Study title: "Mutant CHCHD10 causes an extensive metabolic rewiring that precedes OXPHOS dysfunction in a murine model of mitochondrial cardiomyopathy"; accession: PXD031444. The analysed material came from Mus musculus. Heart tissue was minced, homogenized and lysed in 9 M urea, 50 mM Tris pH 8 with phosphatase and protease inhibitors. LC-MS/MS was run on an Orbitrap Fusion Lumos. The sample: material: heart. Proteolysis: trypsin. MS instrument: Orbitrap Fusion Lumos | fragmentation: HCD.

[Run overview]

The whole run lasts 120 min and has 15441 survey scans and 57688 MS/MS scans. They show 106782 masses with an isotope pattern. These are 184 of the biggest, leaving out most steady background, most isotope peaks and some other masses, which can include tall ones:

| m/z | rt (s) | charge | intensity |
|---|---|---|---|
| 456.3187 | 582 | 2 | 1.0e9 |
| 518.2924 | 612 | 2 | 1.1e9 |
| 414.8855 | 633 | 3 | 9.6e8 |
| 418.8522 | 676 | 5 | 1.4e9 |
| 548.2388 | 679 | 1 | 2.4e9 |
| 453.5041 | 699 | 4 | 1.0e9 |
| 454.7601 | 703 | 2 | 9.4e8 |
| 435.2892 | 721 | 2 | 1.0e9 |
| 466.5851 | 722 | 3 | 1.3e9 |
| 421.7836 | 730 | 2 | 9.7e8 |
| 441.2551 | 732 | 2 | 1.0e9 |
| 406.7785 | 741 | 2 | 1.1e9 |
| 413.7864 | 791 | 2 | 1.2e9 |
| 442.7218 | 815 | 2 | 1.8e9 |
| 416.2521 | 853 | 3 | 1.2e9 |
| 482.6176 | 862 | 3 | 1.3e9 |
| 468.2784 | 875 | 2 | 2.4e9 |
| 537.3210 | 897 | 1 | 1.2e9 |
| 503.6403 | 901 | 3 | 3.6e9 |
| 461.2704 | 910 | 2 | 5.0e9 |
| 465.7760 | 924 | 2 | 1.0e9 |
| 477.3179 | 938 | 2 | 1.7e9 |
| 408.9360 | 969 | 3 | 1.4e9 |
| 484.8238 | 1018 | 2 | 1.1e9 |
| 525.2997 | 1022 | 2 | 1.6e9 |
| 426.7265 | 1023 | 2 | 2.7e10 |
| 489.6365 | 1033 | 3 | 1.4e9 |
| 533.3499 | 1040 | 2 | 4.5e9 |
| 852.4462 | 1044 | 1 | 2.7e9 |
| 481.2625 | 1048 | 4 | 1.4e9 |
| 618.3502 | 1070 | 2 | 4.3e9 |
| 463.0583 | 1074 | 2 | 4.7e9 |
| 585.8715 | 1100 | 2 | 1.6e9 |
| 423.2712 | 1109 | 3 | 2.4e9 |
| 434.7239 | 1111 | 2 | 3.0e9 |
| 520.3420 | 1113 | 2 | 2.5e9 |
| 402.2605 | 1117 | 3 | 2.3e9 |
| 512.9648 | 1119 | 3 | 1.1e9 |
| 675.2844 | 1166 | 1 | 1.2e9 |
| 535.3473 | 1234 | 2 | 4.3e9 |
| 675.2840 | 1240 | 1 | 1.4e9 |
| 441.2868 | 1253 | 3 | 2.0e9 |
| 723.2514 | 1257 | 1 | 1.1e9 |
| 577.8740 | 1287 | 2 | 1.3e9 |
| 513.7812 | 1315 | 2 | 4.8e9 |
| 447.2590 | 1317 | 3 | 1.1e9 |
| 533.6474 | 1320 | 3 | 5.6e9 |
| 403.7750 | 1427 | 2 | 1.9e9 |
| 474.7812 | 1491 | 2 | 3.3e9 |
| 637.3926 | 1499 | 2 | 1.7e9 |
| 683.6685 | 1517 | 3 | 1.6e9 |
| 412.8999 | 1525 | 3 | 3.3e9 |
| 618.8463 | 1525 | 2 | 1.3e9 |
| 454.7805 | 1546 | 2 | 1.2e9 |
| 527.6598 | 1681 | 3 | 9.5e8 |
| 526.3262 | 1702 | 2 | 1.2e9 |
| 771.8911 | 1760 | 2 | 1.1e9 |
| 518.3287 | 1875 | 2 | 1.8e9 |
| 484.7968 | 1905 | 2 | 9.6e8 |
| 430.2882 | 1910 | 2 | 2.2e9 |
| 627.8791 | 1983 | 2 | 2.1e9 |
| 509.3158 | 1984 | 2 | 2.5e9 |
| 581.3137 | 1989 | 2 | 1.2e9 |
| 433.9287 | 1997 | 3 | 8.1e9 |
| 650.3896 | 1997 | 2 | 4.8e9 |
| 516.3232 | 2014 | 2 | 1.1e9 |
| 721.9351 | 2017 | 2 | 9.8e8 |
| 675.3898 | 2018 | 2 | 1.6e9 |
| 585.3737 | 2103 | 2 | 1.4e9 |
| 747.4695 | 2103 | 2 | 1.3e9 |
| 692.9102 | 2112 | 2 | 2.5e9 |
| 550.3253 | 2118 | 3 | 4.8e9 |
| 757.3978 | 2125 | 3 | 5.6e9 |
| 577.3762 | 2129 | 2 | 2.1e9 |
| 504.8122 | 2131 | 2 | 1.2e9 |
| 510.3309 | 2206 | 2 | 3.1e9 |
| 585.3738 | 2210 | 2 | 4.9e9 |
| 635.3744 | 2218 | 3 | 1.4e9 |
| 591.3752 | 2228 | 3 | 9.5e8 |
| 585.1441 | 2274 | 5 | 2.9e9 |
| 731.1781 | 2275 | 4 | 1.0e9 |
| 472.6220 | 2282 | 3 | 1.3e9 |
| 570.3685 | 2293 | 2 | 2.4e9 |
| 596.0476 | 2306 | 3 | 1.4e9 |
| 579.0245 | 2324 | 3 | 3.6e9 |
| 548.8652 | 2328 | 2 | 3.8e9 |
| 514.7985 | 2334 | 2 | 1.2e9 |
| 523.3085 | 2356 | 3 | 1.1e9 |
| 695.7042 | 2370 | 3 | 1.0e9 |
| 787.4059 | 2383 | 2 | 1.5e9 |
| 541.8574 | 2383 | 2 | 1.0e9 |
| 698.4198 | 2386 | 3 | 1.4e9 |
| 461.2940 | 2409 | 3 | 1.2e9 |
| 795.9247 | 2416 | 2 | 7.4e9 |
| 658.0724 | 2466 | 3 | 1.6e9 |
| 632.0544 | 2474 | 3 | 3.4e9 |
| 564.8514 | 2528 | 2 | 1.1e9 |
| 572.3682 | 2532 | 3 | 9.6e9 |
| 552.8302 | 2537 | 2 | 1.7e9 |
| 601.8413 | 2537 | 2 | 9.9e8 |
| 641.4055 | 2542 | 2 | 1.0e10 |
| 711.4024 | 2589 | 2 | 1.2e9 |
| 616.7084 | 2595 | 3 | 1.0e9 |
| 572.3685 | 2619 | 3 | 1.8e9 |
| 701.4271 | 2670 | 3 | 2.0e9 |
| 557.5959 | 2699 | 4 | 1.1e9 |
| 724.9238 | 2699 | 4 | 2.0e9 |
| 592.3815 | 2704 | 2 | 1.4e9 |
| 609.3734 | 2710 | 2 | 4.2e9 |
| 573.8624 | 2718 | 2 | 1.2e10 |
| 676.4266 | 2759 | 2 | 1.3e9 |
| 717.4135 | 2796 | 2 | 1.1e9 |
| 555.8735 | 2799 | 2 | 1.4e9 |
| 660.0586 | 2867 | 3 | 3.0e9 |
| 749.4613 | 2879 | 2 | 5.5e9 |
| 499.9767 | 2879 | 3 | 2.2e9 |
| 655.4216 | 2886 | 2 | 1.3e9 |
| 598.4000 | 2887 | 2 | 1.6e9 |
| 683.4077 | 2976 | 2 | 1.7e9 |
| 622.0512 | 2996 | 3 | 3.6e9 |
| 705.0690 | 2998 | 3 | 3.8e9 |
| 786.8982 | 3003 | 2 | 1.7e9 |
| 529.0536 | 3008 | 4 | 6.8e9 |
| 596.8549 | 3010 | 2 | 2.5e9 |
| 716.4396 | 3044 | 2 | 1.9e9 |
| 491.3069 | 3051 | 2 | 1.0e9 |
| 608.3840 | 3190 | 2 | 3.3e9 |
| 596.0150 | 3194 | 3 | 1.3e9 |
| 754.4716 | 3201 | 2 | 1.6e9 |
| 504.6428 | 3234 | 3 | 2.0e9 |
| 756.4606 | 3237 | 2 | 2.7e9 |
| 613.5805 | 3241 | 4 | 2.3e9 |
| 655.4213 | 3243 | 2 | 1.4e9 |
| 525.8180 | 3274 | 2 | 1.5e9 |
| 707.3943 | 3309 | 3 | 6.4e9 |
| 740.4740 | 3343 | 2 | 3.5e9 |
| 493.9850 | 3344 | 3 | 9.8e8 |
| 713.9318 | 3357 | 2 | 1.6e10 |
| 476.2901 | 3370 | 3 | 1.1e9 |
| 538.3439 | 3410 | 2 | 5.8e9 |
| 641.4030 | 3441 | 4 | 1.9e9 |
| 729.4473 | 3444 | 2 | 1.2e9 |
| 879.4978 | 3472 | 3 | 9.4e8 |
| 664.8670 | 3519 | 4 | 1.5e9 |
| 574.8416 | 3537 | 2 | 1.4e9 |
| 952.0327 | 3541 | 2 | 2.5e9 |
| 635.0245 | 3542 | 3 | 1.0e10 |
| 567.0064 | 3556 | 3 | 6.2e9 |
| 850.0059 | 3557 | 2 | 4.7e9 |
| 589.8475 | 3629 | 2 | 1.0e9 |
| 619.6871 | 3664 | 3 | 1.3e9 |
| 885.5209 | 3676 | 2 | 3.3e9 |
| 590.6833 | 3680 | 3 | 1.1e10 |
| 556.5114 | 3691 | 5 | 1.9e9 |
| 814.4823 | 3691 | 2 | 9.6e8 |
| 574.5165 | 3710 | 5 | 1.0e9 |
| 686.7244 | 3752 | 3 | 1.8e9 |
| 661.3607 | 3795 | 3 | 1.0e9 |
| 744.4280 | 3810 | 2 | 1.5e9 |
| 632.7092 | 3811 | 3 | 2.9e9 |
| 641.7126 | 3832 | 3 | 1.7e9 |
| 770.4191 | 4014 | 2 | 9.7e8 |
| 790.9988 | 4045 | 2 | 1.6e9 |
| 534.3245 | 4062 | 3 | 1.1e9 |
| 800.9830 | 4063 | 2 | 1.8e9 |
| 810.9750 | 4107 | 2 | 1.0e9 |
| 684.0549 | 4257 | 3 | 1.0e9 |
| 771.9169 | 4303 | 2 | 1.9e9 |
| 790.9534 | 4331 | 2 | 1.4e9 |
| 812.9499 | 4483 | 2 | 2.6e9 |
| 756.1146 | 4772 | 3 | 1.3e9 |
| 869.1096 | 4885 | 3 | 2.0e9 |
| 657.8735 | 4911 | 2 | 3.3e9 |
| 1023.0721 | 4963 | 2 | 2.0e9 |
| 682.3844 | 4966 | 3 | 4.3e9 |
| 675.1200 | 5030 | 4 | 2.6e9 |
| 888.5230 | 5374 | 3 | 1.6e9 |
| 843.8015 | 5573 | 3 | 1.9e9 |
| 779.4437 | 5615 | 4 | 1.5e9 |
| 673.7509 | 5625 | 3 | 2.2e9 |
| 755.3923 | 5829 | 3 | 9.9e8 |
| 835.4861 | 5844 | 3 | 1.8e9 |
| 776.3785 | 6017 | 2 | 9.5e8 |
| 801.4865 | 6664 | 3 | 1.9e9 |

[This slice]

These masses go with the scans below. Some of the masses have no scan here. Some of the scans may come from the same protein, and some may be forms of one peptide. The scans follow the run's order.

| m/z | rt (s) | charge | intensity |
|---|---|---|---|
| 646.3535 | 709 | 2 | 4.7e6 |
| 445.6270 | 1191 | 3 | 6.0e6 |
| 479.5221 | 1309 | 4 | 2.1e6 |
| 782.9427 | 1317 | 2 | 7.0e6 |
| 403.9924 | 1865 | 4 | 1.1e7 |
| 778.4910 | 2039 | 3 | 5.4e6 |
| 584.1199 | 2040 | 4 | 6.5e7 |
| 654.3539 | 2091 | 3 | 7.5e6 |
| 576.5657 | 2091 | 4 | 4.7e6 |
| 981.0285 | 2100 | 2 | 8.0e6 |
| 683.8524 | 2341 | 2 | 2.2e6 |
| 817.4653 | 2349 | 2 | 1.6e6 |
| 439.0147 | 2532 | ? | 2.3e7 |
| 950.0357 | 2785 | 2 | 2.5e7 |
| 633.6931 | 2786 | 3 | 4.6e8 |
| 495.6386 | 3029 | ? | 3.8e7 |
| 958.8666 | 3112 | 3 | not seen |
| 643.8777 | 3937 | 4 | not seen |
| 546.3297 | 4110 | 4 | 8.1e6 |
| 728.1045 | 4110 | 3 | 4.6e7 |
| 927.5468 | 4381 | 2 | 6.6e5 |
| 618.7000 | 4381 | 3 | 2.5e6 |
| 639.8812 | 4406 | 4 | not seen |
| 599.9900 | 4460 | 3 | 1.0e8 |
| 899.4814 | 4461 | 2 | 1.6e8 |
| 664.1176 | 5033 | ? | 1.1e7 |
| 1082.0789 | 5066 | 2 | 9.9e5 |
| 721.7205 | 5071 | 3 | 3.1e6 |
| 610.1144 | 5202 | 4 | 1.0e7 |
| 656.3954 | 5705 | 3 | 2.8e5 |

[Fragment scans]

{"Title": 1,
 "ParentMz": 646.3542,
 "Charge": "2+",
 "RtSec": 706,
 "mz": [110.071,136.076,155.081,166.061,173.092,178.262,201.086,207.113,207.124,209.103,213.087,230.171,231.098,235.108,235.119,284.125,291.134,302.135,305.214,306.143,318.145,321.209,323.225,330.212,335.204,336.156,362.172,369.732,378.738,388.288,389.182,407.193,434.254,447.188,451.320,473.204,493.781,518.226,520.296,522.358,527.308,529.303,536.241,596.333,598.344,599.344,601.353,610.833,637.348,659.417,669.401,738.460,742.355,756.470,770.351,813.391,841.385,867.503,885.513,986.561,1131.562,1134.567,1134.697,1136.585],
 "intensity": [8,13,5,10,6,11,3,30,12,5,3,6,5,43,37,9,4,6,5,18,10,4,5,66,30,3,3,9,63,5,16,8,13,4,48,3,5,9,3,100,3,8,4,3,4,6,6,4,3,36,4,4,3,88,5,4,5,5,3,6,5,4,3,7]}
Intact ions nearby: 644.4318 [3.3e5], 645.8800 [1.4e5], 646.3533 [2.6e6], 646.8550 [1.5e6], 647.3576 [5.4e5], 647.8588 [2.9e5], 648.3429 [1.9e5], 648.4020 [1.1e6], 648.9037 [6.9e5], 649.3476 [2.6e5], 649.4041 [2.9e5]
Peaks accounted for: 110.07 is immonium H, 136.08 is immonium Y, 155.08 is internal AT-H2O, 173.09 is internal AT, 207.11 is a2, 207.12 is internal PH-CO, 209.10 is internal HA, 213.09 is internal TE-H2O, 231.10 is internal TE, 235.11 is b2, 235.12 is internal PH, 284.13 is internal ATE-H2O, 302.14 is internal ATE, 305.21 is cleaved tag, 306.14 is b3, 318.15 is internal YAT-H2O, 336.16 is internal YAT, 378.74 is y4++, 389.18 is b4-H2O, 407.19 is b4, 434.25 is y5-H2O++, 451.32 is y1, 493.78 is y6++, 518.23 is b5-H2O, 520.30 is y7-H2O++, 522.36 is y2, 529.30 is y7++, 610.83 is y8++, 637.35 is precursor-H2O++, 659.42 is y3, 738.46 is y4-H2O, 742.36 is a7, 756.47 is y4, 770.35 is b7, 813.39 is a8, 841.39 is b8, 867.50 is y5-H2O, 885.51 is y5, 986.56 is y6
Likeliest peptide: AYATEPHAK[TMTpro] (near certain, 99%)
Source protein: Troponin I, cardiac muscle (Tnni3, P48787)

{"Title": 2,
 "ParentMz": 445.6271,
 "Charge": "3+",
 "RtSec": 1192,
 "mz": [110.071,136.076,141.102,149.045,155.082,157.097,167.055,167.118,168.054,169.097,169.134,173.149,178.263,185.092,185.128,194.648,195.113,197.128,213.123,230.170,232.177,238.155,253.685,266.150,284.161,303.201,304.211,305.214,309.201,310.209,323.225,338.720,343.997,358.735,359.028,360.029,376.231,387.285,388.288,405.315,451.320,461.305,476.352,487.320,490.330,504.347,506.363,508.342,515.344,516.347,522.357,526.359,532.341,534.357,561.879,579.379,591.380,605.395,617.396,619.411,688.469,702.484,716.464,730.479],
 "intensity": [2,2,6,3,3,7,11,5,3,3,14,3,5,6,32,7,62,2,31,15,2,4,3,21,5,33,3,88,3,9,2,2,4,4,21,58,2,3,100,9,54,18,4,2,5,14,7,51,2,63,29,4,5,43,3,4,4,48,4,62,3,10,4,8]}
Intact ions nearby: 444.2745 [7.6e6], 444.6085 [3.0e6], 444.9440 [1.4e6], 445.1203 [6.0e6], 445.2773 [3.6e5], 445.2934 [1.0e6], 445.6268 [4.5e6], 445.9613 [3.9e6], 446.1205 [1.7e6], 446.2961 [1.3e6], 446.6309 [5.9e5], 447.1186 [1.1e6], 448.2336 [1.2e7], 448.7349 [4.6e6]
Peaks accounted for: 303.20 is y3++, 305.21 is cleaved tag, 405.32 is a1, 451.32 is y1, 490.33 is y2-H2O, 506.36 is a2, 508.34 is y2, 516.35 is b2-H2O, 534.36 is b2, 605.40 is y3, 702.48 is a4, 730.48 is b4
Likeliest peptide: K[TMTpro]TPVPGK[TMTpro] (toss-up, 40%)
Source protein: Ras-related protein Rap-1b (Rap1b, Q99JI6), if the peptide is right

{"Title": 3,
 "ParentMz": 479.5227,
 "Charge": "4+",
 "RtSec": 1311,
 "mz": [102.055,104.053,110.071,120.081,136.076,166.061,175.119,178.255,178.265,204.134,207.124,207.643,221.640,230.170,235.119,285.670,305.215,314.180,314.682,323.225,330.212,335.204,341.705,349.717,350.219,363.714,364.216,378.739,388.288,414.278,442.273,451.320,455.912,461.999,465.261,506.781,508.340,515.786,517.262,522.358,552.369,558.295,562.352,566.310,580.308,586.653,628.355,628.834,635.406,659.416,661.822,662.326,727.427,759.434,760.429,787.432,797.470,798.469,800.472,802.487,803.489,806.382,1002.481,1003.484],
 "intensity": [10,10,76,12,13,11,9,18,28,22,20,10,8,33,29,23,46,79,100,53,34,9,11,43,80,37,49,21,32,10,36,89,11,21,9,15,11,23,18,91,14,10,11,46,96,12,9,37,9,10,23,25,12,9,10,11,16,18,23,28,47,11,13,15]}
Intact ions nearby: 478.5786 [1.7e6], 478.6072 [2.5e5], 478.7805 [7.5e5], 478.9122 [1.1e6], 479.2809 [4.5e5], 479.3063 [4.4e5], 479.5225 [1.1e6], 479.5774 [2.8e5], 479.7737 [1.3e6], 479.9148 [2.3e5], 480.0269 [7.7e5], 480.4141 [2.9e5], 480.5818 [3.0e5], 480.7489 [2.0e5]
Relative to scan 1, the neutral mass is about 623.37 Da heavier. Shared peaks include that scan's y1, y2, y3 and y4++.
Peaks accounted for: 102.06 is immonium E, 110.07 is immonium H, 136.08 is immonium Y, 305.22 is cleaved tag, 330.21 is y3++, 378.74 is y4++, 451.32 is y1, 465.26 is b5++, 506.78 is b6-H2O++, 515.79 is b6++, 522.36 is y2, 580.31 is b7++, 628.83 is b8++, 659.42 is y3
Likeliest peptide: [TMTpro]-YRAYATEPHAK[TMTpro] (near certain, 99%)
Source protein: Troponin I, cardiac muscle (Tnni3, P48787)

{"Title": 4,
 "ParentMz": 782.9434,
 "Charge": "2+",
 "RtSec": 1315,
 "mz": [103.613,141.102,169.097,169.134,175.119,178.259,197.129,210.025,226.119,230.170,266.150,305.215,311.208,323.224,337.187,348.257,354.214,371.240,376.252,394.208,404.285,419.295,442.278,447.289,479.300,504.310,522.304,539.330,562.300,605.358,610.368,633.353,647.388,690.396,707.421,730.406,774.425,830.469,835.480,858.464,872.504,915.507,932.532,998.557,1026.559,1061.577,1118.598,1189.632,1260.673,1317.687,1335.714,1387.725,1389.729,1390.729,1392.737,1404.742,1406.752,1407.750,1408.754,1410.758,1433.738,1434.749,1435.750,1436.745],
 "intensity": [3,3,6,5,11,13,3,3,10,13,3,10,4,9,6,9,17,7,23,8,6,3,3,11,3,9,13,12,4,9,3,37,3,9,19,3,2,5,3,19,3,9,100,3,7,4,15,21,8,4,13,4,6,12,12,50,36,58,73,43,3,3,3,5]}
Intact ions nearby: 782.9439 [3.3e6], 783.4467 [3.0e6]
Peaks accounted for: 141.10 is internal PA-CO, 169.10 is internal PA, 169.13 is internal PV-CO, 175.12 is y1, 197.13 is internal PV, 226.12 is internal PQ, 266.15 is internal PAP, 305.22 is cleaved tag, 337.19 is internal PAPA, 348.26 is a1, 354.21 is y7++, 371.24 is y3, 376.25 is b1, 394.21 is internal PQPA, 419.30 is a2, 442.28 is y4, 447.29 is b2, 504.31 is b3, 522.30 is y5-NH3, 539.33 is y5, 562.30 is internal PQPAPA, 605.36 is a4, 610.37 is y6, 633.35 is b4, 690.40 is y7-NH3, 707.42 is y7, 730.41 is b5, 774.43 is precursor-NH3++, 830.47 is a6, 835.48 is y8, 858.46 is b6, 915.51 is y9-NH3, 932.53 is y9, 998.56 is a8, 1026.56 is b8, 1061.58 is y10, 1118.60 is y11, 1189.63 is y12
Likeliest peptide: [TMTpro]-AAGEPQPAPAPVR (near certain, 99%)
Source protein: Troponin I, cardiac muscle (Tnni3, P48787)

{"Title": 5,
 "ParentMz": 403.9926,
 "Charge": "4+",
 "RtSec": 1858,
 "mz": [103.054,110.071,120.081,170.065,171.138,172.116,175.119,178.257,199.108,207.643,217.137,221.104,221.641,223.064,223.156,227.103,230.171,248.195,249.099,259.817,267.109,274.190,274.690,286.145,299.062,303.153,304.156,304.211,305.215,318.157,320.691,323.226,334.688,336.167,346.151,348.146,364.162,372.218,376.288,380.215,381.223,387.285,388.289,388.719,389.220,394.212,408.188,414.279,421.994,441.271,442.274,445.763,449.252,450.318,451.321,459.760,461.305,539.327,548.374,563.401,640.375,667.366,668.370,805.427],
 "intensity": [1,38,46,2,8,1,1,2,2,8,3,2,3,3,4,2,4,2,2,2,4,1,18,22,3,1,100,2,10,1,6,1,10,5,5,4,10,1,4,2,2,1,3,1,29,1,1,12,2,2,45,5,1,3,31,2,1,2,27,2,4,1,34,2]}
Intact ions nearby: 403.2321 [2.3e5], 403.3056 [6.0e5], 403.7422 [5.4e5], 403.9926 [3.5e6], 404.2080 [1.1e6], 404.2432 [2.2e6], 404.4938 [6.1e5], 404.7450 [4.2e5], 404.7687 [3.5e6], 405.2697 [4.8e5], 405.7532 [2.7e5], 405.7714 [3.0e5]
Peaks accounted for: 110.07 is immonium H, 120.08 is immonium F, 199.11 is internal PE-CO, 221.64 is b1++, 227.10 is internal PE, 249.10 is internal EH-H2O, 267.11 is internal EH, 274.69 is y2++, 305.22 is cleaved tag, 334.69 is b3++, 346.15 is internal PEH-H2O, 364.16 is internal PEH, 394.21 is b4-H2O++, 414.28 is a1, 442.27 is b1, 451.32 is y1, 459.76 is b5++, 539.33 is b2, 548.37 is y2, 640.38 is a3, 668.37 is b3, 805.43 is b4
Likeliest peptide: [TMTpro]-HPEHIFPK[TMTpro] (near certain, 99%)
Source protein: Small ribosomal subunit protein uS9m (Mrps9, Q9D7N3)

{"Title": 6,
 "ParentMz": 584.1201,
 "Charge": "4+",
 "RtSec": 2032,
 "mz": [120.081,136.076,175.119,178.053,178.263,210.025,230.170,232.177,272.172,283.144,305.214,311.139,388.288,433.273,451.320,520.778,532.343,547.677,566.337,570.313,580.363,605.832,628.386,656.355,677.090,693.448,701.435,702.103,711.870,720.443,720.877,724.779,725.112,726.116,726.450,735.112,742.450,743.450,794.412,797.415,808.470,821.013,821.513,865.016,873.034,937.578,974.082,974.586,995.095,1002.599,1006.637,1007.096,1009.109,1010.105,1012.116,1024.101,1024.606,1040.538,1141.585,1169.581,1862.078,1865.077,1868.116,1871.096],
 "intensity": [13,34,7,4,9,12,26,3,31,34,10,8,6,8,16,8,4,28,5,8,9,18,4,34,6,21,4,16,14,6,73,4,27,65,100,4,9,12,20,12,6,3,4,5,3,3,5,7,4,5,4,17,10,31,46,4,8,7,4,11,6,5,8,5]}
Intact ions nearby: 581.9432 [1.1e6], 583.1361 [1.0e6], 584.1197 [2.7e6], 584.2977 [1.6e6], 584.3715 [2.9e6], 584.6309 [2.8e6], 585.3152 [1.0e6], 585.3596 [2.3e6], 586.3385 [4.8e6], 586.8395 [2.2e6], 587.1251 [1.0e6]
Peaks accounted for: 305.21 is cleaved tag, 433.27 is b1, 451.32 is y1, 532.34 is b2, 547.68 is b6+++, 580.36 is y2, 628.39 is b8+++, 693.45 is y3, 808.47 is y4, 821.01 is b6++, 821.51 is b6++ M+1
Likeliest peptide: [TMTpro]-QVK[TMTpro]K[TMTpro]EDIEK[TMTpro] (very likely, 90%)
Source protein: Troponin I, cardiac muscle (Tnni3, P48787)

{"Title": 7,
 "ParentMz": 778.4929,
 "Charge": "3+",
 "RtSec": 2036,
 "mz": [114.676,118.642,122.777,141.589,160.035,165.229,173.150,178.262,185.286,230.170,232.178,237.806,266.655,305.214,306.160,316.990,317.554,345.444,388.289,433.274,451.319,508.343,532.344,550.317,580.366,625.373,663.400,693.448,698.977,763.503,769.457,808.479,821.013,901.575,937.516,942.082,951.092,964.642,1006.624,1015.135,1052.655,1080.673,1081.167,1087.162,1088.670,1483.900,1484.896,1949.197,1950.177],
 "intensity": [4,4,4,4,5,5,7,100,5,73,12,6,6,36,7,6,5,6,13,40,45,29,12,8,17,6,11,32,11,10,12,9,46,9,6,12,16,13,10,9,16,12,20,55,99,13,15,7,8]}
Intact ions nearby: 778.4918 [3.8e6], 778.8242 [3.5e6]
The same neutral mass as scan 6, at another charge and at about the same time. Shared peaks include scan 6's b1, b2, b6++, y1, y2, y3 and y4.
Peaks accounted for: 305.21 is cleaved tag, 433.27 is b1, 451.32 is y1, 532.34 is b2, 580.37 is y2, 693.45 is y3, 698.98 is b4++, 763.50 is b5++, 808.48 is y4, 821.01 is b6++, 901.58 is y7++, 937.52 is y5, 942.08 is b8++, 951.09 is y8++, 964.64 is b3
Likeliest peptide: [TMTpro]-QVK[TMTpro]K[TMTpro]EDIEK[TMTpro] (near certain, 99%)
Source protein: Troponin I, cardiac muscle (Tnni3, P48787)

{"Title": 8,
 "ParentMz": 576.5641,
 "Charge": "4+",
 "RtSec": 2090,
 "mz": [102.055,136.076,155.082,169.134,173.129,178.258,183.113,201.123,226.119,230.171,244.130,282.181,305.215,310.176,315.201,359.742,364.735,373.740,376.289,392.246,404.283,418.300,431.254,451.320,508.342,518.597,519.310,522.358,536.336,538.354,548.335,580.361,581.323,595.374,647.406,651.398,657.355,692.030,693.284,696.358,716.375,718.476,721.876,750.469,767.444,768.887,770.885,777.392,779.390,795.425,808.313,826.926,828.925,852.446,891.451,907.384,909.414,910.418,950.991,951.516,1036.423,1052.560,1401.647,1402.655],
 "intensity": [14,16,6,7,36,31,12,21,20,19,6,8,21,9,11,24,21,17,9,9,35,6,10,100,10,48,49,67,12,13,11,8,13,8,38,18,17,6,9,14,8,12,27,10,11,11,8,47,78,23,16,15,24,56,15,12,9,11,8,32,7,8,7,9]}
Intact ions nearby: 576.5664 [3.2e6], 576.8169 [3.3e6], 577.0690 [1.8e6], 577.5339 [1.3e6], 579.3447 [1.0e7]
Peaks accounted for: 102.06 is immonium E, 136.08 is immonium Y, 305.22 is cleaved tag, 315.20 is b3-H2O++, 364.74 is b4-H2O++, 373.74 is b4++, 431.25 is b5++, 451.32 is y1, 518.60 is b10+++, 522.36 is y2, 548.34 is internal DK[TMTpro], 647.41 is b3, 651.40 is y3, 657.36 is y8++, 721.88 is y9++, 750.47 is y4, 777.39 is b10++, 779.39 is y10++, 826.93 is b11++, 828.93 is y11++, 891.45 is b12++
Likeliest peptide: VDK[TMTpro]VDEERYDVEAK[TMTpro] (near certain, 99%)
Source protein: Troponin I, cardiac muscle (Tnni3, P48787)

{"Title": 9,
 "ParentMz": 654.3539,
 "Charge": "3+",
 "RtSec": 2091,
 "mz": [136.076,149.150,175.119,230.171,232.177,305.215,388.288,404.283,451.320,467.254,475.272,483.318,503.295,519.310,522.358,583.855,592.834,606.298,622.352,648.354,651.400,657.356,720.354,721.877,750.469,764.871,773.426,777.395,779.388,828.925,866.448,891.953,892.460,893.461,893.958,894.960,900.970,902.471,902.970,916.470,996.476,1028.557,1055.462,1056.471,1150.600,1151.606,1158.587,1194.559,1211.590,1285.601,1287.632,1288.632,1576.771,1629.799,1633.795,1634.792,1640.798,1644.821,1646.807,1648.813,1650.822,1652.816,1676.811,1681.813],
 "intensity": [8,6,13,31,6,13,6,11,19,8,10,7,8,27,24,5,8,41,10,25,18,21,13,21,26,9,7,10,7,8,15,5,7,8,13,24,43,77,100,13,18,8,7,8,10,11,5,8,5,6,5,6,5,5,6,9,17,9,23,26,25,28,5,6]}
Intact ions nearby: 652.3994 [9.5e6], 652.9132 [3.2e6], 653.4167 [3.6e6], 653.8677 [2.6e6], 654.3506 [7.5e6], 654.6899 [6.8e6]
Compared with scan 8, the neutral mass is about 342.19 Da lighter. Shared peaks include scan 8's y1, y2, y3, y4, y8++, y9++ and y10++. Shifted by that mass, divided by the ion's charge: scan 8's b10++ to 606.30 (b7++ here), b12++ to 720.35 (b9++ here).
Peaks accounted for: 136.08 is immonium Y, 305.22 is cleaved tag, 404.28 is b1, 451.32 is y1, 467.25 is b5++, 519.31 is b2, 522.36 is y2, 592.83 is y7++, 606.30 is b7++, 648.35 is b3, 651.40 is y3, 657.36 is y8++, 720.35 is b9++, 721.88 is y9++, 750.47 is y4, 777.40 is b4, 779.39 is y10++, 916.47 is b5-NH3, 1028.56 is y6, 1194.56 is b7-NH3, 1211.59 is b7
Likeliest peptide: [TMTpro]-VDEERYDVEAK[TMTpro] (near certain, 99%)
Source protein: Troponin I, cardiac muscle (Tnni3, P48787)

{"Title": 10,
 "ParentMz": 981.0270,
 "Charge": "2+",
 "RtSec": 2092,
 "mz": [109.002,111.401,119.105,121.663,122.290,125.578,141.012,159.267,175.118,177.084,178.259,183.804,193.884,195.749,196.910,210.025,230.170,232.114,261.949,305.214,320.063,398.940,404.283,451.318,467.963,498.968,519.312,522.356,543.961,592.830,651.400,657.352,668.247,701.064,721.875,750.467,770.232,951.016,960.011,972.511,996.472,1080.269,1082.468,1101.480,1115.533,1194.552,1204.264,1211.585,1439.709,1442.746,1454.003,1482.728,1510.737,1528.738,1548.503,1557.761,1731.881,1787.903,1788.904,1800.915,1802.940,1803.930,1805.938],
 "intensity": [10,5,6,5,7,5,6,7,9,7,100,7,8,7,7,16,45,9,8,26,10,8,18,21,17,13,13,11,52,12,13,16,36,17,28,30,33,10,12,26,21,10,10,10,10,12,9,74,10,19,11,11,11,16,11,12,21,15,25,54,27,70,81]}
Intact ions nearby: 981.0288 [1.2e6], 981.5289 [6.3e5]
Same neutral mass as scan 9, at another charge and at about the same time. Recurring here: that scan's b7, y1, y2, y3, y4, y7++, y8++ and y9++.
Peaks accounted for: 305.21 is cleaved tag, 404.28 is b1, 451.32 is y1, 519.31 is b2, 522.36 is y2, 592.83 is y7++, 651.40 is y3, 657.35 is y8++, 721.88 is y9++, 750.47 is y4, 972.51 is precursor-NH3++, 1194.55 is b7-NH3, 1211.59 is b7, 1439.71 is b9, 1442.75 is y9, 1510.74 is b10, 1557.76 is y10
Likeliest peptide: [TMTpro]-VDEERYDVEAK[TMTpro] (near certain, 99%)
Source protein: Troponin I, cardiac muscle (Tnni3, P48787)

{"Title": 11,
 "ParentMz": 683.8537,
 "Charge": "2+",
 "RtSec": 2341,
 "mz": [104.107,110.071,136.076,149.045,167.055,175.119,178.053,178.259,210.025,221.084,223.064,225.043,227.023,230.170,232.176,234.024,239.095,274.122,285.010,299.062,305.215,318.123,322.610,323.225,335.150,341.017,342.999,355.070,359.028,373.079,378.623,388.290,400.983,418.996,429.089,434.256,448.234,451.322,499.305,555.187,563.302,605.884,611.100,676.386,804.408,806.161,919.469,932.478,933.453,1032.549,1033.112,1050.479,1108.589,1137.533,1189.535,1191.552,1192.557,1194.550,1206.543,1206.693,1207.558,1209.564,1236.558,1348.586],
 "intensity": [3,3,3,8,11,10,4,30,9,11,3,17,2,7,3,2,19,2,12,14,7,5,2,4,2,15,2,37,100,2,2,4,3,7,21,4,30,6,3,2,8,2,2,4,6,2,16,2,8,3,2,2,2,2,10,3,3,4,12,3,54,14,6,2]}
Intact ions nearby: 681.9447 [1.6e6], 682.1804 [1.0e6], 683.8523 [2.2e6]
Peaks accounted for: 175.12 is y1, 305.22 is cleaved tag, 318.12 is y2-NH3, 335.15 is y2, 434.26 is b1, 448.23 is y3, 563.30 is b2, 676.39 is b3, 804.41 is y6, 919.47 is b5, 933.45 is y7, 1032.55 is b6
Likeliest peptide: [TMTpro]-EELQDLC[Carbamidomethyl]R (near certain, 99%)
Source protein: Troponin I, cardiac muscle (Tnni3, P48787)

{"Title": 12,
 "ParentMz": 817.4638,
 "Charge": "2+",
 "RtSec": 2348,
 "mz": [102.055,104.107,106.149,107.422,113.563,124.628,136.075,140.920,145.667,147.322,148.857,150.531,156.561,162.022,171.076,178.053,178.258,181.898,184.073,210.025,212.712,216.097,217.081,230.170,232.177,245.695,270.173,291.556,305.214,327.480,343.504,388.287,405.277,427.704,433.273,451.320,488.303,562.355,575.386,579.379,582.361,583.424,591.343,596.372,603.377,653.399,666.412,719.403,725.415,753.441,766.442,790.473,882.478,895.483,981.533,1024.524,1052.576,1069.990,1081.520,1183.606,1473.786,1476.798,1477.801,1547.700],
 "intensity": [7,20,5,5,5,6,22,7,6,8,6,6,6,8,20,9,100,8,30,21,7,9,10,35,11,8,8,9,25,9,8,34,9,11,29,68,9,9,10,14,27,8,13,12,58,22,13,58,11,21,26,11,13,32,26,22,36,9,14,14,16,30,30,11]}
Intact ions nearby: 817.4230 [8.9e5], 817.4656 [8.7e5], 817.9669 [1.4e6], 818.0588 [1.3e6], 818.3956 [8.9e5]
Peaks accounted for: 136.08 is immonium Y, 305.21 is cleaved tag, 405.28 is a1, 433.27 is b1, 451.32 is y1, 582.36 is y2, 591.34 is b3, 653.40 is y3, 719.40 is b4, 981.53 is b6, 1052.58 is b7, 1183.61 is b8
Likeliest peptide: [TMTpro]-QTGQVYAMK[TMTpro] (near certain, 98%)
Source protein: Myotonin-protein kinase (Dmpk, P54265)

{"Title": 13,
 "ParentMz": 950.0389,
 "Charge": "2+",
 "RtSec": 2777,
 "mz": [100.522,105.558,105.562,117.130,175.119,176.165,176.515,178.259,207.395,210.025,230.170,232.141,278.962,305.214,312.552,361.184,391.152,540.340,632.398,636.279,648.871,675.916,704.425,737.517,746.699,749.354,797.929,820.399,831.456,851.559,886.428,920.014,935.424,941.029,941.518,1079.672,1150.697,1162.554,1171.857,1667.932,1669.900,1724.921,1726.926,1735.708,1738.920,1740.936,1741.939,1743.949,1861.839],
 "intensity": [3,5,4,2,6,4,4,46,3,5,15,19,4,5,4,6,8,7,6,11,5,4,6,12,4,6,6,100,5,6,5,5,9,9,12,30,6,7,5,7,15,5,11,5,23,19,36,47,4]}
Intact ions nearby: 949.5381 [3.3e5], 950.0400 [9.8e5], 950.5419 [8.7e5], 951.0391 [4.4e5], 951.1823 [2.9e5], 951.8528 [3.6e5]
Peaks accounted for: 175.12 is y1, 232.14 is y2, 305.21 is cleaved tag, 361.18 is y3, 632.40 is b6++, 636.28 is y6, 675.92 is b7++, 704.43 is b8++, 737.52 is b1, 749.35 is y7, 820.40 is y8, 851.56 is b2, 935.42 is y9, 941.03 is precursor-H2O++, 941.52 is precursor-NH3++, 1079.67 is b4, 1162.55 is y11, 1667.93 is b10
Likeliest peptide: [TMTpro]-K[TMTpro]NIDALSGMEGR (near certain, 99%)
Source protein: Troponin I, cardiac muscle (Tnni3, P48787)

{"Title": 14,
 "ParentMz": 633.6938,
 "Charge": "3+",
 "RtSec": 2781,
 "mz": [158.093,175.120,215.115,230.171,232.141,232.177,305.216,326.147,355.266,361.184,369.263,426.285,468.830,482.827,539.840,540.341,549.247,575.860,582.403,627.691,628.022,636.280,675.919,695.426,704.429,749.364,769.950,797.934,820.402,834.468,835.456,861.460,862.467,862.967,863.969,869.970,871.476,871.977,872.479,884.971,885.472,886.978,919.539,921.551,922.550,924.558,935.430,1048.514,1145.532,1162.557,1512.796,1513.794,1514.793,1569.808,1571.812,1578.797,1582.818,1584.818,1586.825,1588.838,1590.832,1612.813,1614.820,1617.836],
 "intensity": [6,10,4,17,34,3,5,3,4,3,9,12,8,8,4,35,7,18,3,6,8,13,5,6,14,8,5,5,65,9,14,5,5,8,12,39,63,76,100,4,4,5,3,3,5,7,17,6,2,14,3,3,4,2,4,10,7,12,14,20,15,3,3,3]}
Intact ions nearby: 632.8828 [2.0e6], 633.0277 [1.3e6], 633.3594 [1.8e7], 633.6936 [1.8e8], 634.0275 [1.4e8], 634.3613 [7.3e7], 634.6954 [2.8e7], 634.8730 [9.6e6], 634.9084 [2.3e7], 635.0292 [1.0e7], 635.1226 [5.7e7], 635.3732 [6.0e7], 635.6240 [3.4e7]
Same neutral mass as scan 13, in a different charge state and at about the same time. Shared peaks include that scan's y1, y2, y3, y6, y7, y8, y9 and y11.
Peaks accounted for: 158.09 is y1-NH3, 175.12 is y1, 215.12 is y2-NH3, 232.14 is y2, 305.22 is cleaved tag, 361.18 is y3, 369.26 is b1++, 426.29 is b2++, 482.83 is b3++, 540.34 is b4++, 549.25 is y5, 575.86 is b5++, 627.69 is precursor-H2O+++, 628.02 is precursor-NH3+++, 636.28 is y6, 675.92 is b7++, 695.43 is b8-H2O++, 704.43 is b8++, 749.36 is y7, 769.95 is b9++, 820.40 is y8, 834.47 is b10++, 935.43 is y9, 1048.51 is y10, 1145.53 is y11-NH3, 1162.56 is y11
Likeliest peptide: [TMTpro]-K[TMTpro]NIDALSGMEGR (near certain, 99%)
Source protein: Troponin I, cardiac muscle (Tnni3, P48787)

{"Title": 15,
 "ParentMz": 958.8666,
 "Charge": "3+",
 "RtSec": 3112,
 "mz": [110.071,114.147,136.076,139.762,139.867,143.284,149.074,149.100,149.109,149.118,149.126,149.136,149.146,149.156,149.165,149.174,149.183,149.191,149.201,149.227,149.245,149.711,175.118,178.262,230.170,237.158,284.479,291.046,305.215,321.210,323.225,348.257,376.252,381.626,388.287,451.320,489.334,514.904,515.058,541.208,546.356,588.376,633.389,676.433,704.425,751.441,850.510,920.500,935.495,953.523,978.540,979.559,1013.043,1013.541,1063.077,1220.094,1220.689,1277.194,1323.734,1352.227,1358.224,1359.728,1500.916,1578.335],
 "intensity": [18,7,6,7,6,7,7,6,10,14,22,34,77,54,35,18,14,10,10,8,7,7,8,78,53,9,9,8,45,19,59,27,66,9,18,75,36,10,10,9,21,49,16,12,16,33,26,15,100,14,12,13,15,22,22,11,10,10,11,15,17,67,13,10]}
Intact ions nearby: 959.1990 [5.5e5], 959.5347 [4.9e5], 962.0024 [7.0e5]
Peaks accounted for: none
Likeliest peptide: unassigned

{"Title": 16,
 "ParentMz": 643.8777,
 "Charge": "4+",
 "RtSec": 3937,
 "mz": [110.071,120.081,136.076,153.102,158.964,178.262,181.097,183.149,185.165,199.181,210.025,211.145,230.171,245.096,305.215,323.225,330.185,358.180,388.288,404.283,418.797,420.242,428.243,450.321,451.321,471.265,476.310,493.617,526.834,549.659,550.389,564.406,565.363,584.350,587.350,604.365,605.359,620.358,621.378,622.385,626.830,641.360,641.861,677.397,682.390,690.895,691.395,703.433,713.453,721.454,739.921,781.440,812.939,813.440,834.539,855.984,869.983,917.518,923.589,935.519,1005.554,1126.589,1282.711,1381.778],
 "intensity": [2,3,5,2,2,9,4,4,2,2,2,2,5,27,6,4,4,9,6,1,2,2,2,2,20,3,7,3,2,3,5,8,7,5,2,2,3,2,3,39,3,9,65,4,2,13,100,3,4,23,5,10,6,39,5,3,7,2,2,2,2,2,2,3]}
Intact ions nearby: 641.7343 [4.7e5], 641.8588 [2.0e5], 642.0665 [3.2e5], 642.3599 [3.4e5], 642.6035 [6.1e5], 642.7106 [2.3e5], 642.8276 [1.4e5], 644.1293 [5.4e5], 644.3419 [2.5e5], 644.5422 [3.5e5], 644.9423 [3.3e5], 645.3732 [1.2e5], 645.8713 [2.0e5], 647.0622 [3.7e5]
Peaks accounted for: 245.10 is internal PM[Oxidation], 305.22 is cleaved tag, 358.18 is internal PM[Oxidation]I, 404.28 is b1, 418.80 is b2++, 451.32 is y1, 471.27 is internal PM[Oxidation]IL, 476.31 is b3++, 526.83 is b4++, 565.36 is y2, 584.35 is b5++, 605.36 is y3-NH3, 622.39 is y3, 641.86 is b6++, 682.39 is b7-H2O++, 691.40 is b7++, 721.45 is y4, 739.92 is b8++, 813.44 is b9++, 834.54 is y5, 869.98 is b10++, 917.52 is b11-H2O++, 1282.71 is b6, 1381.78 is b7
Likeliest peptide: [TMTpro]-VK[TMTpro]DTDDVPM[Oxidation]ILVGNK[TMTpro] (near certain, 99%)
Source protein: Ras-related protein Rap-1b (Rap1b, Q99JI6)

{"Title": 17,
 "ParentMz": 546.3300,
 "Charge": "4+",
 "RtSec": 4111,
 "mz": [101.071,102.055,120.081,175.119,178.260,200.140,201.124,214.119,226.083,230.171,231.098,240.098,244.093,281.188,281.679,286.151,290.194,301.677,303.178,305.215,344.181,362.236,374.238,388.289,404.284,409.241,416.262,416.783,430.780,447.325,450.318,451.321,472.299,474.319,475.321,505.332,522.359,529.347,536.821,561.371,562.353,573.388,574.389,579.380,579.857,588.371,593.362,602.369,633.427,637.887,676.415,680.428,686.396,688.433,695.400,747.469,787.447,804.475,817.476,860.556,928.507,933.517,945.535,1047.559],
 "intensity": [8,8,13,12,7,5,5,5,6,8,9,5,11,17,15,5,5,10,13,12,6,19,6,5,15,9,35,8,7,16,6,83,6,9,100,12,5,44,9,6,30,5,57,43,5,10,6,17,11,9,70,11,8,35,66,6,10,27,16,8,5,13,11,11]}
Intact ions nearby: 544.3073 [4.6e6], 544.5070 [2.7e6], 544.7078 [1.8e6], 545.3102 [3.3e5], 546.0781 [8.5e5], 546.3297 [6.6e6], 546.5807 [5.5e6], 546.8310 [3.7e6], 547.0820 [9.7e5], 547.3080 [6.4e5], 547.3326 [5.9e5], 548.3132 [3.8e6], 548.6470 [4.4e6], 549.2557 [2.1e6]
Peaks accounted for: 101.07 is immonium Q, 102.06 is immonium E, 201.12 is b2, 281.68 is y2-NH3++, 290.19 is y2++, 305.22 is cleaved tag, 344.18 is internal ITE, 374.24 is b4++, 430.78 is b5++, 451.32 is y1, 472.30 is b6-H2O++, 536.82 is b7-H2O++, 561.37 is y2-H2O, 562.35 is y2-NH3, 579.38 is y2, 593.36 is b8-H2O++, 602.37 is b8++, 633.43 is b3, 637.89 is b9++, 680.43 is y3, 686.40 is b10-H2O++, 695.40 is b10++, 747.47 is b4, 860.56 is b5
Likeliest peptide: VTK[TMTpro]NITEIADLTQK[TMTpro] (near certain, 99%)
Source protein: Troponin I, cardiac muscle (Tnni3, P48787)

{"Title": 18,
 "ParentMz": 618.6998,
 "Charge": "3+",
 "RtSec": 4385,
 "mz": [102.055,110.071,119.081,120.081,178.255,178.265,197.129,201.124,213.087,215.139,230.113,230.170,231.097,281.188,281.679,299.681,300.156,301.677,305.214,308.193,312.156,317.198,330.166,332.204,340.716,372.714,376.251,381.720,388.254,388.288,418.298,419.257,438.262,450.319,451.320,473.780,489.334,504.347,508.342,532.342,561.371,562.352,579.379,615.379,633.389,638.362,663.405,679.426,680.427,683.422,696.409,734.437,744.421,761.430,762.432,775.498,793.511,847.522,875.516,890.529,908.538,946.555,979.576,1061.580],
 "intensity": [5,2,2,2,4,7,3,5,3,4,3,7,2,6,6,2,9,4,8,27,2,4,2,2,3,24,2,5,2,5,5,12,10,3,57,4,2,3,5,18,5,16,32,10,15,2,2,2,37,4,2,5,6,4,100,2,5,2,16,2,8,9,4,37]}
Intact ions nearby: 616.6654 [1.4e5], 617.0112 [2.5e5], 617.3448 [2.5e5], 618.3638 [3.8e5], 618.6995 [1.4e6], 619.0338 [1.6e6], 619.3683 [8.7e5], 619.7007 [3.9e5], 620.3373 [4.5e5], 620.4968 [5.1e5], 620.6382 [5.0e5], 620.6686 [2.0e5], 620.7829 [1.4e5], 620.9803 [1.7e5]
Compared with scan 17, this peptide measures about 328.21 Da lighter. Recurring here: that scan's y1, y2 and y3. Shifted by that mass: that scan's b4 to 419.26 (b1 here), b5 to 532.34 (b2 here).
Peaks accounted for: 102.06 is immonium E, 197.13 is internal IT-H2O, 213.09 is internal TE-H2O, 215.14 is internal IT, 230.11 is internal TQ, 231.10 is internal TE, 281.68 is y2-NH3++, 300.16 is internal IAD, 305.21 is cleaved tag, 312.16 is internal DLT-H2O, 330.17 is internal DLT, 332.20 is y3-NH3++, 340.72 is y3++, 388.25 is y4-H2O++, 419.26 is b1, 451.32 is y1, 504.35 is a2, 532.34 is b2, 561.37 is y2-H2O, 562.35 is y2-NH3, 579.38 is y2, 615.38 is b3-H2O, 633.39 is b3, 663.41 is y3-NH3, 680.43 is y3, 734.44 is a4, 744.42 is b4-H2O, 762.43 is b4, 775.50 is y4-H2O, 793.51 is y4, 847.52 is a5, 875.52 is b5, 890.53 is y5-H2O, 908.54 is y5, 946.56 is b6, 979.58 is y6, 1061.58 is b7
Likeliest peptide: [TMTpro]-NITEIADLTQK[TMTpro] (near certain, 99%)
Source protein: Troponin I, cardiac muscle (Tnni3, P48787)

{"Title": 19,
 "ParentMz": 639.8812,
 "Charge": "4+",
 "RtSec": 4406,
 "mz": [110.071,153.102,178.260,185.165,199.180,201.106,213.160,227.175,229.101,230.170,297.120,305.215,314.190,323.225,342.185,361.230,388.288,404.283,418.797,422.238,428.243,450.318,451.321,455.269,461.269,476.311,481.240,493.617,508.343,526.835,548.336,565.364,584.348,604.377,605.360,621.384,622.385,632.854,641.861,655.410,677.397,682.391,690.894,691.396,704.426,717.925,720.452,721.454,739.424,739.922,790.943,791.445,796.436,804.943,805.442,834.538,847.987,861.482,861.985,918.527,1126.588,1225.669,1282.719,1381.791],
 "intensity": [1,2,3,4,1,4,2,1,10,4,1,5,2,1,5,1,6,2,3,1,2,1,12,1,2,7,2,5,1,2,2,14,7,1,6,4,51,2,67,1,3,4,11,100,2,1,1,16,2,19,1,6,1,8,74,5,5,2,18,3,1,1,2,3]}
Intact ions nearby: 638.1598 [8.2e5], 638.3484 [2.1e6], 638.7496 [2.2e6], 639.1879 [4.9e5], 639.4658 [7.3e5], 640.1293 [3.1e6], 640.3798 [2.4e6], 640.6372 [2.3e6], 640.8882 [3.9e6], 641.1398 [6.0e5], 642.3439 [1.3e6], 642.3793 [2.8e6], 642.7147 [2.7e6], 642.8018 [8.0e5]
Relative to scan 16, this peptide measures about 15.99 Da lighter. Recurring here: that scan's b7, b7++, b8++, y1, y2, y3, y4 and y5. Moved by the same mass, divided by the ion's charge: scan 16's b9++ to 805.44, b10++ to 861.99.
Peaks accounted for: 185.17 is internal LV-CO, 199.18 is internal IL-CO, 201.11 is internal PM-CO, 213.16 is internal LV, 227.18 is internal IL, 229.10 is internal PM, 305.22 is cleaved tag, 342.19 is internal PMI, 361.23 is y4++, 404.28 is b1, 418.80 is b2++, 451.32 is y1, 455.27 is internal PMIL, 476.31 is b3++, 526.84 is b4++, 548.34 is y2-NH3, 565.36 is y2, 584.35 is b5++, 604.38 is y3-H2O, 605.36 is y3-NH3, 622.39 is y3, 632.85 is b6-H2O++, 641.86 is b6++, 682.39 is b7-H2O++, 691.40 is b7++, 704.43 is y4-NH3, 721.45 is y4, 739.92 is b8++, 796.44 is b9-H2O++, 805.44 is b9++, 834.54 is y5, 861.99 is b10++, 918.53 is b11++, 1282.72 is b6, 1381.79 is b7
Likeliest peptide: [TMTpro]-VK[TMTpro]DTDDVPMILVGNK[TMTpro] (near certain, 99%)
Source protein: Ras-related protein Rap-1b (Rap1b, Q99JI6)

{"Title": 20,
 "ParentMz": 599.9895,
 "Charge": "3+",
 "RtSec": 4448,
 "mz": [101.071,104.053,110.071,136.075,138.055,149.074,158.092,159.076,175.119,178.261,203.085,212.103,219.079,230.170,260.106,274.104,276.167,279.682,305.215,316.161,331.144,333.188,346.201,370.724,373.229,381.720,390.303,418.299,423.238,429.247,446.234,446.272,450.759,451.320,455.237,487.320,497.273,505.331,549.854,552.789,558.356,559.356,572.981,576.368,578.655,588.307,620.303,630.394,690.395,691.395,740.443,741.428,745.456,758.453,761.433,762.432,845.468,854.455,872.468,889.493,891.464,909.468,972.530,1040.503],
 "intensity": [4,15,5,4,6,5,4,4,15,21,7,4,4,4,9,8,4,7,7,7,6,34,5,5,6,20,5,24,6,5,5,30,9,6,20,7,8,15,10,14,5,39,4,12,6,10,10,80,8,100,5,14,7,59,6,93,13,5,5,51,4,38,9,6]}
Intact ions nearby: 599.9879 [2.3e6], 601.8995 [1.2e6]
Peaks accounted for: 101.07 is immonium Q, 104.05 is immonium M, 158.09 is y1-NH3, 159.08 is internal SA, 175.12 is y1, 219.08 is internal AM[Oxidation], 260.11 is internal MQ, 274.10 is internal SAD, 276.17 is y2, 305.22 is cleaved tag, 316.16 is y3-NH3, 331.14 is internal MQA, 333.19 is y3, 370.72 is y7-H2O++, 390.30 is a1, 418.30 is b1, 429.25 is y4-NH3, 446.27 is y4, 487.32 is b2-H2O, 505.33 is b2, 558.36 is b3-H2O, 559.36 is y5, 576.37 is b3, 578.66 is precursor-CH4SO+++, 630.39 is y6, 691.40 is b4, 740.44 is y7-H2O, 741.43 is y7-NH3, 758.45 is y7, 762.43 is b5, 845.47 is b6-CH4SO, 872.47 is y8-NH3, 889.49 is y8, 891.46 is b6-H2O, 909.47 is b6, 972.53 is y9-CH4SO, 1040.50 is b7
Likeliest peptide: [TMTpro]-ISADAM[Oxidation]MQALLGTR (near certain, 99%)
Source protein: Troponin I, cardiac muscle (Tnni3, P48787)

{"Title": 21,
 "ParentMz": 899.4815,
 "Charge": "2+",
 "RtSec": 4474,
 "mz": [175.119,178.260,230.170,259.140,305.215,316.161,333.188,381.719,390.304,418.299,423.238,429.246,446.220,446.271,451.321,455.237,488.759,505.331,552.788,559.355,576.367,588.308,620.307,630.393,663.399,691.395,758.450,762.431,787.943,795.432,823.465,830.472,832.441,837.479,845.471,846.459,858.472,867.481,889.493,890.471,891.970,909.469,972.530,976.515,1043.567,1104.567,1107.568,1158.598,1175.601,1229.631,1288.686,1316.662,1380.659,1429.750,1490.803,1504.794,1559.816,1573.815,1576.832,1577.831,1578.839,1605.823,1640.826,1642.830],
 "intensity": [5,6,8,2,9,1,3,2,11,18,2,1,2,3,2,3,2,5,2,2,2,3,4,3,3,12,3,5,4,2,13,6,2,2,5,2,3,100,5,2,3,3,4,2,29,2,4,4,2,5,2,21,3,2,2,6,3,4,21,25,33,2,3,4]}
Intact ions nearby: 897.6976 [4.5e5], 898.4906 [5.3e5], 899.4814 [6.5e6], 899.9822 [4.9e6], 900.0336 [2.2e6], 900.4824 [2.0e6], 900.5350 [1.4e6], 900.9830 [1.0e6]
Same neutral mass as scan 20, at another charge and at about the same time. The peaks in common include that scan's b6, y1, y3, y4, y5, y6, y7 and y8.
Peaks accounted for: 175.12 is y1, 259.14 is y2-NH3, 305.22 is cleaved tag, 316.16 is y3-NH3, 333.19 is y3, 390.30 is a1, 418.30 is b1, 429.25 is y4-NH3, 446.27 is y4, 505.33 is b2, 559.36 is y5, 576.37 is b3, 630.39 is y6, 663.40 is a4, 691.40 is b4, 758.45 is y7, 762.43 is b5, 845.47 is b6-CH4SO, 867.48 is precursor-CH4SO++, 889.49 is y8, 890.47 is precursor-H2O++, 909.47 is b6, 972.53 is y9-CH4SO, 976.52 is b7-CH4SO, 1043.57 is y10-CH4SO, 1104.57 is b8-CH4SO, 1107.57 is y10, 1158.60 is y11-CH4SO, 1175.60 is b9-CH4SO, 1229.63 is y12-CH4SO, 1288.69 is b10-CH4SO, 1316.66 is y13-CH4SO, 1380.66 is y13, 1504.79 is b12-H2O, 1605.82 is b13-H2O
Likeliest peptide: [TMTpro]-ISADAM[Oxidation]MQALLGTR (near certain, 99%)
Source protein: Troponin I, cardiac muscle (Tnni3, P48787)

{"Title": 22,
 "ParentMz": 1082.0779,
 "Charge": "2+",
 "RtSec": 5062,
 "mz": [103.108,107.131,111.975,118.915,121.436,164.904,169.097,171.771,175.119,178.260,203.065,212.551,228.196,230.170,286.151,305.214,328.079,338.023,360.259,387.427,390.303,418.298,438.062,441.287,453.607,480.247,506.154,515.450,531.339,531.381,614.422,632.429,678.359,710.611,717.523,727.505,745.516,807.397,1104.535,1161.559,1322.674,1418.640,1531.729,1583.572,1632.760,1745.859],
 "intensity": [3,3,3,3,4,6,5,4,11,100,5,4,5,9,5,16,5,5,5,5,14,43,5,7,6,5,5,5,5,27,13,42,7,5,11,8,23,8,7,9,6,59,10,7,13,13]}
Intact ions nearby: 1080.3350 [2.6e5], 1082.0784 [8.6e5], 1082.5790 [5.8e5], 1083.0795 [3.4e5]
Peaks accounted for: 169.10 is internal PA, 175.12 is y1, 286.15 is y2-NH3, 305.21 is cleaved tag, 390.30 is a1, 418.30 is b1, 531.38 is b2, 614.42 is b3-H2O, 632.43 is b3, 678.36 is y5, 717.52 is a4, 727.51 is b4-H2O, 745.52 is b4, 807.40 is y6, 1104.54 is y9, 1161.56 is y10, 1418.64 is y12, 1531.73 is y13, 1632.76 is y14, 1745.86 is y15
Likeliest peptide: [TMTpro]-LLTLPC[Carbamidomethyl]GPAEEEFVQR (near certain, 99%)
Source protein: Small ribosomal subunit protein uS9m (Mrps9, Q9D7N3)

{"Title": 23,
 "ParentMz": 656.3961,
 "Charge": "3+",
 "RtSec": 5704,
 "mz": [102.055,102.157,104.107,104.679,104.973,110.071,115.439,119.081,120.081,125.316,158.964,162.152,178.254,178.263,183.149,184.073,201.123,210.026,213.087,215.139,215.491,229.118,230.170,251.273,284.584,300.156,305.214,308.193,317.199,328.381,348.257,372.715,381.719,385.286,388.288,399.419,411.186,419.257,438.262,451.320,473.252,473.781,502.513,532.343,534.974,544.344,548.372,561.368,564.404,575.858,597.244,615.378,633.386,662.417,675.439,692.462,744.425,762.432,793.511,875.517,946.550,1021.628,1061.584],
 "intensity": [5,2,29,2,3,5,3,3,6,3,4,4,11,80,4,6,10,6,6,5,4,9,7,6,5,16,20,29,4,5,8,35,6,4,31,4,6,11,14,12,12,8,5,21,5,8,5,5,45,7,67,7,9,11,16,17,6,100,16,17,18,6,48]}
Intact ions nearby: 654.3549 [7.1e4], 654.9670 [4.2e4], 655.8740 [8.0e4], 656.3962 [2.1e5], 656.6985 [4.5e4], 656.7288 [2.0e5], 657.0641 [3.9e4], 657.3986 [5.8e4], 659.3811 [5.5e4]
Relative to scan 18, the neutral mass is about 113.09 Da heavier. Shared peaks include scan 18's b1, b2, b3, b4, b5, b6 and b7. Shifted by that mass: that scan's y1 to 564.40 (y2 here), y2 to 692.46 (y3 here), y3 to 793.51 (y4 here), y5 to 1021.63 (y6 here).
Peaks accounted for: 102.06 is immonium E, 300.16 is internal IAD, 305.21 is cleaved tag, 419.26 is b1, 532.34 is b2, 564.40 is y2, 615.38 is b3-H2O, 633.39 is b3, 662.42 is internal TQK[TMTpro], 675.44 is y3-NH3, 692.46 is y3, 744.43 is b4-H2O, 762.43 is b4, 793.51 is y4, 875.52 is b5, 946.55 is b6, 1021.63 is y6, 1061.58 is b7
Likeliest peptide: [TMTpro]-NITEIADLTQK[TMTpro]I (near certain, 99%)
Source protein: Troponin I, cardiac muscle (Tnni3, P48787)

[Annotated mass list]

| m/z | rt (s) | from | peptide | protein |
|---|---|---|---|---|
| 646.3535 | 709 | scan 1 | AYATEPHAK[TMTpro] | Tnni3 |
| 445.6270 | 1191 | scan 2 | K[TMTpro]TPVPGK[TMTpro] (only a guess) | Rap1b, if the peptide is right |
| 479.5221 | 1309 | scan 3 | [TMTpro]-YRAYATEPHAK[TMTpro] | Tnni3 |
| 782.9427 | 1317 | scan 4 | [TMTpro]-AAGEPQPAPAPVR | Tnni3 |
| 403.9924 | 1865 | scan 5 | [TMTpro]-HPEHIFPK[TMTpro] | Mrps9 |
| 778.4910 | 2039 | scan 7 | [TMTpro]-QVK[TMTpro]K[TMTpro]EDIEK[TMTpro] | Tnni3 |
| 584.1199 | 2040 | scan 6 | [TMTpro]-QVK[TMTpro]K[TMTpro]EDIEK[TMTpro] | Tnni3 |
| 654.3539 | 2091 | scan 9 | [TMTpro]-VDEERYDVEAK[TMTpro] | Tnni3 |
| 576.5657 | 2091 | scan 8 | VDK[TMTpro]VDEERYDVEAK[TMTpro] | Tnni3 |
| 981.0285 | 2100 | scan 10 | [TMTpro]-VDEERYDVEAK[TMTpro] | Tnni3 |
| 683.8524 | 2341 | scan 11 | [TMTpro]-EELQDLC[Carbamidomethyl]R | Tnni3 |
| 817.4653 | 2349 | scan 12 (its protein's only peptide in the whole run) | [TMTpro]-QTGQVYAMK[TMTpro] | Dmpk (rests on one peptide) |
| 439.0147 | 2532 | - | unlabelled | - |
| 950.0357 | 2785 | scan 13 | [TMTpro]-K[TMTpro]NIDALSGMEGR | Tnni3 |
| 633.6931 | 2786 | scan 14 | [TMTpro]-K[TMTpro]NIDALSGMEGR | Tnni3 |
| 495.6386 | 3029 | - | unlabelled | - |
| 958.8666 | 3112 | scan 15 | unlabelled | - |
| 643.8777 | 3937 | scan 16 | [TMTpro]-VK[TMTpro]DTDDVPM[Oxidation]ILVGNK[TMTpro] | Rap1b |
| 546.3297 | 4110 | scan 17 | VTK[TMTpro]NITEIADLTQK[TMTpro] | Tnni3 |
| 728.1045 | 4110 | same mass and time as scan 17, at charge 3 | VTK[TMTpro]NITEIADLTQK[TMTpro] | Tnni3 |
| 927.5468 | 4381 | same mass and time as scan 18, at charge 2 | [TMTpro]-NITEIADLTQK[TMTpro] | Tnni3 |
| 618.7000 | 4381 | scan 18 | [TMTpro]-NITEIADLTQK[TMTpro] | Tnni3 |
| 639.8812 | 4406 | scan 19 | [TMTpro]-VK[TMTpro]DTDDVPMILVGNK[TMTpro] | Rap1b |
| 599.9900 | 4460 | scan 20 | [TMTpro]-ISADAM[Oxidation]MQALLGTR | Tnni3 |
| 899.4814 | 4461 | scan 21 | [TMTpro]-ISADAM[Oxidation]MQALLGTR | Tnni3 |
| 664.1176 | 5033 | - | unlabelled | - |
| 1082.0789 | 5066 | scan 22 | [TMTpro]-LLTLPC[Carbamidomethyl]GPAEEEFVQR | Mrps9 |
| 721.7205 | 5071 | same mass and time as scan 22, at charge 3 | [TMTpro]-LLTLPC[Carbamidomethyl]GPAEEEFVQR | Mrps9 |
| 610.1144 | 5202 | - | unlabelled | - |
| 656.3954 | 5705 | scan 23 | [TMTpro]-NITEIADLTQK[TMTpro]I | Tnni3 |

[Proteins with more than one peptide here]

- Scans 1, 3, 4, 6, 7, 8, 9, 10, 11, 13, 14, 17, 18, 20, 21 and 23: 12 peptides of Troponin I, cardiac muscle (Tnni3, P48787). These scans cover residues 8-20, 27-37, 92-99, 105-133, 150-163, 176-184 and 194-205 of its 211 residues.
- Scans 5 and 22: 2 peptides of Small ribosomal subunit protein uS9m (Mrps9, Q9D7N3). These scans cover residues 127-134 and 222-237 of its 390 residues.